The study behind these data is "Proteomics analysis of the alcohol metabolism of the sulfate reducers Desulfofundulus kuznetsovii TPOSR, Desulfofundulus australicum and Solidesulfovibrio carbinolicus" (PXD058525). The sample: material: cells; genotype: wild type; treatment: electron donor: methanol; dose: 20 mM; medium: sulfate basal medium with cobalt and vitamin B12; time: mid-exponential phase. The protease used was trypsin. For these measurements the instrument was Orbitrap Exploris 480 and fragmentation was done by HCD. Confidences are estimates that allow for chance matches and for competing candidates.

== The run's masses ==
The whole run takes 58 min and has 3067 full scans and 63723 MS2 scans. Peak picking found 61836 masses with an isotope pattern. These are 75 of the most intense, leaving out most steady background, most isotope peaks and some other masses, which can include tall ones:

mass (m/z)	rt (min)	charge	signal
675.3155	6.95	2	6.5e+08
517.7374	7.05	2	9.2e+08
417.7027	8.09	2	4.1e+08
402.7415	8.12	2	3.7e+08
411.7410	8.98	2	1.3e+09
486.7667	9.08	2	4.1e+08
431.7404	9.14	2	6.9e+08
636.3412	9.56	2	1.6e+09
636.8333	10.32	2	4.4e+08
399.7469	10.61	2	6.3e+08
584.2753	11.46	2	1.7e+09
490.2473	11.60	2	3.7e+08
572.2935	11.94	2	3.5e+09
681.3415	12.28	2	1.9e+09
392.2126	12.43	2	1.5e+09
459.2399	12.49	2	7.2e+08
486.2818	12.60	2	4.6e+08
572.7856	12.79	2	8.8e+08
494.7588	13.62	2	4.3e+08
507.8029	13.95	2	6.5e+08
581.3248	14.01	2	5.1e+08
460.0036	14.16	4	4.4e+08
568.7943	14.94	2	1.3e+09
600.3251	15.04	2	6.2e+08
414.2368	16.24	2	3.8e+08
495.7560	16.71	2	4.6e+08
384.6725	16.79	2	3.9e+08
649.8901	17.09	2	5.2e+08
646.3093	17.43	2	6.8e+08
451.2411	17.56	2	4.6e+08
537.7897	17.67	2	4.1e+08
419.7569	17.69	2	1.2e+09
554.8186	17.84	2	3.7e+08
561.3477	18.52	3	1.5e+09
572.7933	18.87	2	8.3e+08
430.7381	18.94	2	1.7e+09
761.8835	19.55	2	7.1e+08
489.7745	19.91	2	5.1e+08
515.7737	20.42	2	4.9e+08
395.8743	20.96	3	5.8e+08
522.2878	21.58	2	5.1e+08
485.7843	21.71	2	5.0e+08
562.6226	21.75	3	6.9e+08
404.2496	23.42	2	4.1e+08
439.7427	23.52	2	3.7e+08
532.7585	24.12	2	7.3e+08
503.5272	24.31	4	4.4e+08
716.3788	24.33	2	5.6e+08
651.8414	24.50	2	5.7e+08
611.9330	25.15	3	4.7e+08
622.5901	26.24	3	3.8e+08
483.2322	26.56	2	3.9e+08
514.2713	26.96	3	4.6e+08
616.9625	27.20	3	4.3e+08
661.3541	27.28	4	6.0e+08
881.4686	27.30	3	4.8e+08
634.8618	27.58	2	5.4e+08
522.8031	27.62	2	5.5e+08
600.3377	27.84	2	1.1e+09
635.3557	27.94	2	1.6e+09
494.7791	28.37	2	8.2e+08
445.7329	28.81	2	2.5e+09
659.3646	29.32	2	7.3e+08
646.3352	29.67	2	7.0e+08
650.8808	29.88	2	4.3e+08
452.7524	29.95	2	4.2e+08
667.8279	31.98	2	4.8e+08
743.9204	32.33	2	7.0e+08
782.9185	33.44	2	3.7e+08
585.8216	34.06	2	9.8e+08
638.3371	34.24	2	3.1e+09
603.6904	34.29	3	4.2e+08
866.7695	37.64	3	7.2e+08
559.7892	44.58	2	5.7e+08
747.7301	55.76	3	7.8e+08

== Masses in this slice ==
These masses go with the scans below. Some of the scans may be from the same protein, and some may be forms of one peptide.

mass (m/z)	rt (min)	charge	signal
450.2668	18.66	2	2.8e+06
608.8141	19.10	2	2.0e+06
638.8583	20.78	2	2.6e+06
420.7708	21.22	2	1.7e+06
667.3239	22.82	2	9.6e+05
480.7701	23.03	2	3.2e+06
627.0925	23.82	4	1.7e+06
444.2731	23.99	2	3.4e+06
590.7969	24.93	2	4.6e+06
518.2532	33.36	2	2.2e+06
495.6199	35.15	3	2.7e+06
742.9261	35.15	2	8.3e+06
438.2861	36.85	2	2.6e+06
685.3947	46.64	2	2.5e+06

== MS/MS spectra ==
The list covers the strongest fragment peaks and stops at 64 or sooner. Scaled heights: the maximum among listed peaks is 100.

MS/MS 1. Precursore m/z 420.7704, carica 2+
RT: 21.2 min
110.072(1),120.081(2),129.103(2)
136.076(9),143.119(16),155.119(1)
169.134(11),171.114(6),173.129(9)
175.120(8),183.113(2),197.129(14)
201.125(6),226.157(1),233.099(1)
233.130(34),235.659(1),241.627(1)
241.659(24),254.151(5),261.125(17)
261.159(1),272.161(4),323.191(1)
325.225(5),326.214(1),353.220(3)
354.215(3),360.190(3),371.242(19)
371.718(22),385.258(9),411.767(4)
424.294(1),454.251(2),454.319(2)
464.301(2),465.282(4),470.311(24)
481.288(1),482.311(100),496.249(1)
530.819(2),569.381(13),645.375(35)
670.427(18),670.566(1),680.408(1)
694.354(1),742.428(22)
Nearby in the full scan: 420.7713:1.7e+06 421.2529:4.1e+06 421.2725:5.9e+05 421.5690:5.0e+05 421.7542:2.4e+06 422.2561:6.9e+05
Proposed sequence: GLTVVPVR, probability 99%
Fragment assignments:
y1	175.120
y3	371.242
y4	470.311
y4 2+	235.659
y5	569.381
y6	670.427
b2	171.114
b3	272.161
y3-NH3	354.215
b3-H2O	254.151
b4-H2O	353.220
a2	143.119
prec-H2O 2+	411.767
Likely interfering peptide: VPYPPLR (2+, m/z 421.25): b2 197.129, b3 360.190, y3 385.258, y4 482.311, y5 645.375, y6 742.428

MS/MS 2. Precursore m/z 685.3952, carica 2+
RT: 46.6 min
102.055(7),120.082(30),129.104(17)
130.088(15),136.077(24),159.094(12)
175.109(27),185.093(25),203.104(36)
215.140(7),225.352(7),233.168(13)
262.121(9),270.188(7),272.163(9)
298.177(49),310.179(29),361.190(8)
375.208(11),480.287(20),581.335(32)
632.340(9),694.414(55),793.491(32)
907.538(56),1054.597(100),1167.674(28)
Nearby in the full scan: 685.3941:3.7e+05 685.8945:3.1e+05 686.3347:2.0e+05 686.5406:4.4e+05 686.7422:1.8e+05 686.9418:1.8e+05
Proposed sequence: TTIFNVITGIYK, probability 99%
Fragment assignments:
y2	310.179
y4	480.287
y5	581.335
y6	694.414
y7	793.491
y8	907.538
y9	1054.597
y10	1167.674
b2	203.104
y1-H2O	129.104
y1-NH3	130.088
b2-H2O	185.093
b3-H2O	298.177
a2	175.109
internal TI	215.140
internal FN	262.121
internal ITG	272.163
internal FNV	361.190
internal IFN	375.208
imm(F)	120.082
imm(Y)	136.077

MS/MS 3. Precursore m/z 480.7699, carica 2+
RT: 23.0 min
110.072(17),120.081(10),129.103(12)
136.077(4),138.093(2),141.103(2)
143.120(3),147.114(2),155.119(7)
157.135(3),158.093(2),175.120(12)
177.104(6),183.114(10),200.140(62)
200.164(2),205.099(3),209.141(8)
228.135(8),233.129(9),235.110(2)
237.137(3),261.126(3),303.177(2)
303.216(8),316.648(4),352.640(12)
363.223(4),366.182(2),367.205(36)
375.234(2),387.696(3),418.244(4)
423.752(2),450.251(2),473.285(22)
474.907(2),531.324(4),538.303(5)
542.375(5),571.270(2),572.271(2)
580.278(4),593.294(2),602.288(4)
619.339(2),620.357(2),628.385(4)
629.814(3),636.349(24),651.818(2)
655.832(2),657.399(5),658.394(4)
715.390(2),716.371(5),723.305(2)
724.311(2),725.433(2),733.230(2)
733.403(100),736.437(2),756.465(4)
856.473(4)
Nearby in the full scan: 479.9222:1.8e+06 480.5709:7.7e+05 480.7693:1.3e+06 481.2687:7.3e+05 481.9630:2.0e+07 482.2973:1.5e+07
Proposed sequence: NLPYGLQR, probability 99%
Fragment assignments:
y1	175.120
y2	303.177
y4	473.285
y5	636.349
y6	733.403
y6 2+	367.205
y7 2+	423.752
b2	228.135
y1-NH3	158.093
y6-NH3	716.371
a2	200.140
internal PY-CO	233.129
internal PY	261.126
imm(Y)	136.077

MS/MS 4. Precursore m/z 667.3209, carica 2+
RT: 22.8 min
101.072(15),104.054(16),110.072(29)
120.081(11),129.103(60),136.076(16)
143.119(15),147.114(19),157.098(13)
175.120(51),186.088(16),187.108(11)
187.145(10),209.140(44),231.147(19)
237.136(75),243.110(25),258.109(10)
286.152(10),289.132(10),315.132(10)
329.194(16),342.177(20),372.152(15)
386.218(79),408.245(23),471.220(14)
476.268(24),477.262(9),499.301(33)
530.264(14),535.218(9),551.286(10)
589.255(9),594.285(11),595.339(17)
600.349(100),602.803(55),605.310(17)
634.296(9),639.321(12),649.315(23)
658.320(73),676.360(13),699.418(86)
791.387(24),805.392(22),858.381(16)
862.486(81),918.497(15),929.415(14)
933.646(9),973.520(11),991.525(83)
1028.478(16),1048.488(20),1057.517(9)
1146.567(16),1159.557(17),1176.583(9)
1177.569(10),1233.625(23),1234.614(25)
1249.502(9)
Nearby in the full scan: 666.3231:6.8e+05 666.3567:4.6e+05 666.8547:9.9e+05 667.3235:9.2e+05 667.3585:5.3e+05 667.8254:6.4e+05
Proposed sequence: ERQEWEAVMR, probability 99%
Fragment assignments:
y1	175.120
y4	476.268
y5	605.310
y6	791.387
y8	1048.488
y9 2+	602.803
b2	286.152
b6	858.381
b7	929.415
b8	1028.478
y2-NH3	289.132
y9-NH3 2+	594.285
a3	386.218
prec-H2O 2+	658.320
imm(Q)	101.072
imm(M)	104.054

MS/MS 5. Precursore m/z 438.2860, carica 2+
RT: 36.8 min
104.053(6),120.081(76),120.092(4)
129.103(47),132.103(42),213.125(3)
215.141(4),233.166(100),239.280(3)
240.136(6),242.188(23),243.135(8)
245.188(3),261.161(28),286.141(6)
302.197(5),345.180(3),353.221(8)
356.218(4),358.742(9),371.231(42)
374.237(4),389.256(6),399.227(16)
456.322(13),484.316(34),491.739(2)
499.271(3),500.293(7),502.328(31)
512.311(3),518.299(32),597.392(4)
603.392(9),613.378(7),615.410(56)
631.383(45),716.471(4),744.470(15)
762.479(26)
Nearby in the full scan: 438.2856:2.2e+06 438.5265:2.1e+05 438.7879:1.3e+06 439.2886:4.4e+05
Proposed sequence: LFLKEIL, probability 85%
Fragment assignments:
y1	132.103
y2	245.188
y4	502.328
y5	615.410
y6	762.479
b2	261.161
b5	631.383
b6	744.470
y3-H2O	356.218
y4-H2O	484.316
b5-H2O	613.378
a2	233.166
a5	603.392
a6	716.471
internal EI-CO	215.141
internal LK	242.188
internal EI	243.135
internal LKE-H2O	353.221
internal LKE	371.231
internal FLK	389.256
internal FLKE	518.299
imm(F)	120.081

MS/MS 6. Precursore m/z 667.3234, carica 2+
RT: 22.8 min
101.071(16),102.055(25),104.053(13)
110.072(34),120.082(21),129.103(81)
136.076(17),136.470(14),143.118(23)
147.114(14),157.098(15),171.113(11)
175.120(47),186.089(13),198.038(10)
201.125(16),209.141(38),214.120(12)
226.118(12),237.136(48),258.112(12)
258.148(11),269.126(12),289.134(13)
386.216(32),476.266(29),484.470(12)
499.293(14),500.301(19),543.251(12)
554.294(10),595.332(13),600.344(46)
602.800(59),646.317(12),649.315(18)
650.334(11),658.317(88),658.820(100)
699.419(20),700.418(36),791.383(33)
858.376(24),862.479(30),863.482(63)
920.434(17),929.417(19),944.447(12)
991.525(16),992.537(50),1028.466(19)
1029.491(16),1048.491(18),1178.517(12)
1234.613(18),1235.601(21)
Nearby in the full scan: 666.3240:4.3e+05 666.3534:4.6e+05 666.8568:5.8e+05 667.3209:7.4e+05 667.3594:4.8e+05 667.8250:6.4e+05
Same precursor as scan 4 and at about the same time. Shared peaks include that scan's b6, b7, b8, y1, y4, y6, y8 and y9 2+.
Proposed sequence: ERQEWEAVMR, probability 99%
Fragment assignments:
y1	175.120
y4	476.266
y6	791.383
y7	920.434
y8	1048.491
y9 2+	602.800
b4	543.251
b6	858.376
b7	929.417
b8	1028.466
y2-NH3	289.134
b2-NH3	269.126
a1	102.055
a3	386.216
prec-H2O 2+	658.317
imm(Q)	101.071
imm(M)	104.053
prec-H2O 2+ iso1	658.820

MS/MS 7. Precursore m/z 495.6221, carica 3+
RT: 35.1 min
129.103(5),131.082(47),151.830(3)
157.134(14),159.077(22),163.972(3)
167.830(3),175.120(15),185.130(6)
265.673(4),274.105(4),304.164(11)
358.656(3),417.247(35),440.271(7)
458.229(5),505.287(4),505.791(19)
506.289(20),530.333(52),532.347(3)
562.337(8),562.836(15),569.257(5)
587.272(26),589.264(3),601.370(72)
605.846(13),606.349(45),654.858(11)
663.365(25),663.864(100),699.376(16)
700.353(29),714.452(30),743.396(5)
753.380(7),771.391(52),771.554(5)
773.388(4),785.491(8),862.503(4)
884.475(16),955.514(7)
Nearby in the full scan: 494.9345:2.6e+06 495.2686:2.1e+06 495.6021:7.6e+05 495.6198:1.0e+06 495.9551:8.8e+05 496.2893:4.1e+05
Proposed sequence: KEAEELALALLER, probability 90%
Fragment assignments:
y1	175.120
y2	304.164
y3	417.247
y4	530.333
y4 2+	265.673
y5	601.370
y6	714.452
y7	785.491
b4	458.229
b5	587.272
b6	700.353
b7	771.391
b8	884.475
b9	955.514
y11-NH3 2+	605.846
b5-H2O	569.257
b7-H2O	753.380
a7	743.396
internal LA-CO	157.134
internal LA	185.130

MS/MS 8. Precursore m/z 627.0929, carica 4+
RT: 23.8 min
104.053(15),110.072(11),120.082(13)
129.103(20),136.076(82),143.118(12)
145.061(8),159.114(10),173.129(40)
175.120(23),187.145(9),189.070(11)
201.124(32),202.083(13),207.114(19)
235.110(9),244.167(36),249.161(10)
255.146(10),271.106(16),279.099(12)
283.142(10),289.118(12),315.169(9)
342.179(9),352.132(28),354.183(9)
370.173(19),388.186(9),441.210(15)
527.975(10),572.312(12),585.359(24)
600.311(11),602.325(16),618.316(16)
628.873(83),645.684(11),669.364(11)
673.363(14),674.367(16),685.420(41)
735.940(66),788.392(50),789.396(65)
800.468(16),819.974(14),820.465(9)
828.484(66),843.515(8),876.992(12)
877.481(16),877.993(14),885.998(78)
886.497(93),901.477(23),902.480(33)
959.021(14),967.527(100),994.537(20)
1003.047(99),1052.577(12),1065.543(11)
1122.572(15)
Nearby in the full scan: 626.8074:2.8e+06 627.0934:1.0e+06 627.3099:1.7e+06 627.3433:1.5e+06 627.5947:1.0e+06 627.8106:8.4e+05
Proposed sequence: ISGGSVAYDGQTISGLRPHHILAR, probability 99%
Fragment assignments:
y1	175.120
y10 2+	585.359
y11 2+	628.873
y12 2+	685.420
y13 2+	735.940
y15 2+	828.484
y16 2+	885.998
y17 2+	967.527
y18 2+	1003.047
y19 2+	1052.577
b2	201.124
b4	315.169
b7	572.312
y15-NH3 2+	819.974
y16-H2O 2+	876.992
y16-NH3 2+	877.481
y17-NH3 2+	959.021
y18-NH3 2+	994.537
b21-NH3 2+	1065.543
a2	173.129
internal SG	145.061
internal SGG	202.083
internal AY-CO	207.114
internal AY	235.110
internal YD	279.099
internal SGGS	289.118
imm(H)	110.072
imm(Y)	136.076
y16 2+ iso1	886.497

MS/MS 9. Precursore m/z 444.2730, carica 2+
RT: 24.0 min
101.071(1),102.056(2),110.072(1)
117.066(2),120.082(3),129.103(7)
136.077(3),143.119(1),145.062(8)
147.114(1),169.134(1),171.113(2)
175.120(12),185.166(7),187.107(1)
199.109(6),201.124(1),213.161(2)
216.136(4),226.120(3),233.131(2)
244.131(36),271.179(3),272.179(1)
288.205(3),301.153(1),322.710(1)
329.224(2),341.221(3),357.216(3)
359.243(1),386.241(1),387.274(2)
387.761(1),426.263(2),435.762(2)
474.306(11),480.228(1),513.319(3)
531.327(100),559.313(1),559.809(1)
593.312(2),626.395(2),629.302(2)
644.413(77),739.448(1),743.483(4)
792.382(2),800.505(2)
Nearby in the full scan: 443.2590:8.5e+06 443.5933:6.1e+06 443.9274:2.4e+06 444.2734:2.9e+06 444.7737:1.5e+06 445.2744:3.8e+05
Proposed sequence: SGVIGSVLR, probability 99%
Fragment assignments:
y1	175.120
y2	288.205
y3	387.274
y4	474.306
y5	531.327
y6	644.413
y6 2+	322.710
y7	743.483
y8	800.505
b2	145.062
b3	244.131
b4	357.216
y2-NH3	271.179
y5-H2O	513.319
b3-H2O	226.120
a2	117.066
a3	216.136
prec-NH3 2+	435.762
internal IG-CO	143.119
internal IG	171.113
internal VI-CO	185.166
internal SV	187.107
internal VI	213.161

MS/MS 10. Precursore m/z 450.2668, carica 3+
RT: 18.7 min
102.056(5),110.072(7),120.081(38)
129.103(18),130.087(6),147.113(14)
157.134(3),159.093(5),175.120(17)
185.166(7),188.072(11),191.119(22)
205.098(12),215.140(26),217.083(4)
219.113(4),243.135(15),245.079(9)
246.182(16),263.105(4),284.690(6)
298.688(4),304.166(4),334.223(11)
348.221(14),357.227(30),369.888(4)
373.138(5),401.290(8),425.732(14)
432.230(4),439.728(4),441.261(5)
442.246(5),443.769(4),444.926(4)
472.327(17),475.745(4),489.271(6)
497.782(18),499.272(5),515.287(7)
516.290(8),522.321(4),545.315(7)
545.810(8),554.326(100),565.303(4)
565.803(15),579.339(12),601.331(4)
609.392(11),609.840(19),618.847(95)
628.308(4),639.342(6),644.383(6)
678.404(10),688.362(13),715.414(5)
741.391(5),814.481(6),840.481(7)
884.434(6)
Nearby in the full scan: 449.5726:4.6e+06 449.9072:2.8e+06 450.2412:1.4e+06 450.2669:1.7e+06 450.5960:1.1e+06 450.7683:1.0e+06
Proposed sequence: no reliable match

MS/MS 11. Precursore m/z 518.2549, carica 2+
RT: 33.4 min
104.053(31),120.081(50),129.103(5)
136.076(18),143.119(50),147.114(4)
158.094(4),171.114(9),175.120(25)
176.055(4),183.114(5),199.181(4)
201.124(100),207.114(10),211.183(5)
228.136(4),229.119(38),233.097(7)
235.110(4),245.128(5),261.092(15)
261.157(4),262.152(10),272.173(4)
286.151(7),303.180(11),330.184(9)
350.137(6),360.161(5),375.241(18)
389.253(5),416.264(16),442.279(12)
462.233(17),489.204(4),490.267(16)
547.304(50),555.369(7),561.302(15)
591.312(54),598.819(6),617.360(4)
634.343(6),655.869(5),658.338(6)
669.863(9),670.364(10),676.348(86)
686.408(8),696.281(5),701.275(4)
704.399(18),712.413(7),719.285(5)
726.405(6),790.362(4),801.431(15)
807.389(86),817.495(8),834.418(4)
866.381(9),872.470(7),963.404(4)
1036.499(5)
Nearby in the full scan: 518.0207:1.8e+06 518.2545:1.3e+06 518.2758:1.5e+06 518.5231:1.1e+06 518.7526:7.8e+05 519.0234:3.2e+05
Proposed sequence: DLMEMIQR, probability 99%
Fragment assignments:
y1	175.120
y2	303.180
y3	416.264
y4	547.304
y5	676.348
y6	807.389
b2	229.119
b3	360.161
b4	489.204
y1-NH3	158.094
y2-NH3	286.151
y5-H2O	658.338
y6-NH3	790.362
a2	201.124
internal ME-CO	233.097
internal ME	261.092
imm(M)	104.053

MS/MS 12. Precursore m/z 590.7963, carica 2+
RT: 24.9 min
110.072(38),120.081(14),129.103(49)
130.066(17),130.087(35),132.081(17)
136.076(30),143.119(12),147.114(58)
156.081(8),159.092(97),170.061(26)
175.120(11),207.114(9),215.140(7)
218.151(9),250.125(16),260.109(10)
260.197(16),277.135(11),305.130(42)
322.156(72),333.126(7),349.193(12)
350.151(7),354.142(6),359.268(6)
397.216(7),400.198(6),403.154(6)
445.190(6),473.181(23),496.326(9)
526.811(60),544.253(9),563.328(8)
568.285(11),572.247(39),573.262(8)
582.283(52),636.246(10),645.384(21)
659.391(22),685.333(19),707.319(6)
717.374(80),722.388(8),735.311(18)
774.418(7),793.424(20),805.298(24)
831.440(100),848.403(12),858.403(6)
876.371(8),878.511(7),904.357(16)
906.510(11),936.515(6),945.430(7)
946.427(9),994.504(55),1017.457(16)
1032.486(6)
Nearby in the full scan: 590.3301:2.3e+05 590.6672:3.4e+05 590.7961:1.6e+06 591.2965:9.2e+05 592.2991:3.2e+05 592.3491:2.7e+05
Proposed sequence: WYGDYHVLK, probability 99%
Fragment assignments:
y1	147.114
y2	260.197
y3	359.268
y4	496.326
y5	659.391
y6	774.418
y7	831.440
y8	994.504
b2	350.151
y1-H2O	129.103
y1-NH3	130.087
a2	322.156
prec-NH3 2+	582.283
internal YHV	400.198
internal GDYH	473.181
imm(H)	110.072
imm(Y)	136.076
imm(W)	159.092

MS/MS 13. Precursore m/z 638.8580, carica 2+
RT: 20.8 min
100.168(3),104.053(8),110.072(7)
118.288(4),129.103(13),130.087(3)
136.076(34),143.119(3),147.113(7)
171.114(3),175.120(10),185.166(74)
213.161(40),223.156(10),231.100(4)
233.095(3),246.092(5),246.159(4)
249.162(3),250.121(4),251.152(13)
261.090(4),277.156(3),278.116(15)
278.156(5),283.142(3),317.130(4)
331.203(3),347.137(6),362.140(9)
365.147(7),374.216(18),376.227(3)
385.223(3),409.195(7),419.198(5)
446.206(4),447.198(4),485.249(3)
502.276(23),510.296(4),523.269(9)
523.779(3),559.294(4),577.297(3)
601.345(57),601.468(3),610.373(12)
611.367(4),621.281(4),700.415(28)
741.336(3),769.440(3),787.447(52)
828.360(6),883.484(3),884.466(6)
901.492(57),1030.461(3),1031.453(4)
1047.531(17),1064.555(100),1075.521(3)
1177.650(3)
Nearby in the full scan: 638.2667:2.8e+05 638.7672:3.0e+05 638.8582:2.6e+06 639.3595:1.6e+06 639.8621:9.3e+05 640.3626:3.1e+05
Proposed sequence: VIYNSVVQGAAR, probability 99%
Fragment assignments:
y1	175.120
y2	246.159
y4	374.216
y5	502.276
y6	601.345
y7	700.415
y8	787.447
y9	901.492
y10	1064.555
y11	1177.650
b2	213.161
b3	376.227
b5	577.297
y5-NH3	485.249
y8-H2O	769.440
y8-H2O 2+	385.223
y9-H2O	883.484
y9-NH3	884.466
y10-NH3	1047.531
y10-H2O 2+	523.779
b5-H2O	559.294
a2	185.166
internal IY-CO	249.162
internal YN-CO	250.121
internal IY	277.156
internal YN	278.116
internal YNS-H2O	347.137
internal YNS	365.147
imm(Y)	136.076

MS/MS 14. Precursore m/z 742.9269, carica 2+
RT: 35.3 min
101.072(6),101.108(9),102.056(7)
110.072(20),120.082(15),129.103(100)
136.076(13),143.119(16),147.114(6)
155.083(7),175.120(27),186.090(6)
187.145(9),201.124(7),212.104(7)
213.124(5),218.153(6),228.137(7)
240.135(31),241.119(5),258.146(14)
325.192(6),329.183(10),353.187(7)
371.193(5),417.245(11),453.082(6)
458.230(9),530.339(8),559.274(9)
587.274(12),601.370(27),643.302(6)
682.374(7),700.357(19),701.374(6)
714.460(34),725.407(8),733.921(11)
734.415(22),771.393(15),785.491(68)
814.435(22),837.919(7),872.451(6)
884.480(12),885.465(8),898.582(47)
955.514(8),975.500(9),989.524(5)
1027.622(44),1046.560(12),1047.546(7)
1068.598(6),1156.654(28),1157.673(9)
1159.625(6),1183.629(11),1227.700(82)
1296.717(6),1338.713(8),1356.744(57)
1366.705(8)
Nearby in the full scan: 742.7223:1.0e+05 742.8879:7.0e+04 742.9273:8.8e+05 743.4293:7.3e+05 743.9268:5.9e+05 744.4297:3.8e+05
Same neutral mass as scan 7, in a different charge state and at about the same time. Shared peaks include that scan's b8, b9, y1, y3, y4, y5, y6 and y7.
Proposed sequence: KEAEELALALLER, probability 99%
Fragment assignments:
y1	175.120
y3	417.245
y4	530.339
y5	601.370
y6	714.460
y7	785.491
y8	898.582
y9	1027.622
y10	1156.654
y11	1227.700
y12	1356.744
b2	258.146
b3	329.183
b4	458.230
b5	587.274
b6	700.357
b7	771.393
b8	884.480
b9	955.514
b10	1068.598
b2-H2O	240.135
b2-NH3	241.119
a1	101.108
a5	559.274
prec-H2O 2+	733.921
prec-NH3 2+	734.415
imm(E)	102.056

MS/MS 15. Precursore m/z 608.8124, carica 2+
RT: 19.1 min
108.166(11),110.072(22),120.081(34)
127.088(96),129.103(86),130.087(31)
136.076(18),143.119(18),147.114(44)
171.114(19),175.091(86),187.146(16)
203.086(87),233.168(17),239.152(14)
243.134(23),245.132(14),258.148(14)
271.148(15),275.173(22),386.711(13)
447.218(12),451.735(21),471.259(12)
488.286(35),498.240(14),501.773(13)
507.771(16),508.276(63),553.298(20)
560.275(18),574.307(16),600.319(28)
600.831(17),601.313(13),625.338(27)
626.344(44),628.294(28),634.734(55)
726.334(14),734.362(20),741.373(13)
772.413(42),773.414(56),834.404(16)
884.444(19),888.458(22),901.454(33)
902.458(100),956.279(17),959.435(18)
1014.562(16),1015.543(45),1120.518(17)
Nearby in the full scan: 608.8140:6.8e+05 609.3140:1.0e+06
Proposed sequence: AMIEFHNVQK, probability 99%
Fragment assignments:
y1	147.114
y2	275.173
y4	488.286
y5	625.338
y6	772.413
y6 2+	386.711
y7	901.454
y8 2+	507.771
b2	203.086
y1-H2O	129.103
y1-NH3	130.087
y2-NH3	258.148
y4-NH3	471.259
y7-NH3	884.444
a2	175.091
imm(H)	110.072
imm(F)	120.081

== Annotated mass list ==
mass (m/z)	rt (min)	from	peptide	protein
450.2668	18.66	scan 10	unknown	-
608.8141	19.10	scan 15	AMIEFHNVQK	Amino acid ABC transporter ATP-binding protein (A0A4V0YRB9)
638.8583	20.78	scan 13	VIYNSVVQGAAR	Glycosyltransferase subfamily 4-like N-terminal domain-containing protein (A0A4V0YQF9)
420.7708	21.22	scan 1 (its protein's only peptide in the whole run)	GLTVVPVR	smpB (rests on one peptide)
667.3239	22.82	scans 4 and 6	ERQEWEAVMR	Glycosyltransferase subfamily 4-like N-terminal domain-containing protein (A0A4V0YQF9)
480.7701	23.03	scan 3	NLPYGLQR	ABC transporter ATP-binding protein (A0A4V0YRC6)
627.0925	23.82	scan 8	ISGGSVAYDGQTISGLRPHHILAR	ABC transporter ATP-binding protein (A0A4V0YRC6)
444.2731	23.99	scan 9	SGVIGSVLR	ABC transporter ATP-binding protein (A0A4V0YRC6)
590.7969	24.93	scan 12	WYGDYHVLK	Amino acid ABC transporter ATP-binding protein (A0A4V0YRB9)
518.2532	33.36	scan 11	DLMEMIQR	ABC transporter ATP-binding protein (A0A4V0YRC6)
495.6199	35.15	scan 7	KEAEELALALLER	Amino acid ABC transporter ATP-binding protein (A0A4V0YRB9)
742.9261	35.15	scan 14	KEAEELALALLER	Amino acid ABC transporter ATP-binding protein (A0A4V0YRB9)
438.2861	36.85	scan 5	LFLKEIL	Amino acid ABC transporter ATP-binding protein (A0A4V0YRB9)
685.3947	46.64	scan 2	TTIFNVITGIYK	ABC transporter ATP-binding protein (A0A4V0YRC6)

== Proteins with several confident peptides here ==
- Scans 2, 3, 8, 9 and 11: 5 peptides of ABC transporter ATP-binding protein (C3Y92_19650, A0A4V0YRC6, Solidesulfovibrio carbinolicus). These scans cover residues 43-78, 109-117, 151-158 and 189-196 of its 254 residues.
- Scans 4, 6 and 13: 2 peptides of Glycosyltransferase subfamily 4-like N-terminal domain-containing protein (C3Y92_02475, A0A4V0YQF9, Solidesulfovibrio carbinolicus). These scans cover residues 230-241 and 416-425 of its 430 residues.
- Scans 5, 7, 12, 14 and 15: 4 peptides of Amino acid ABC transporter ATP-binding protein (C3Y92_19270, A0A4V0YRB9, Solidesulfovibrio carbinolicus). These scans cover residues 2-20, 113-125 and 236-242 of its 242 residues.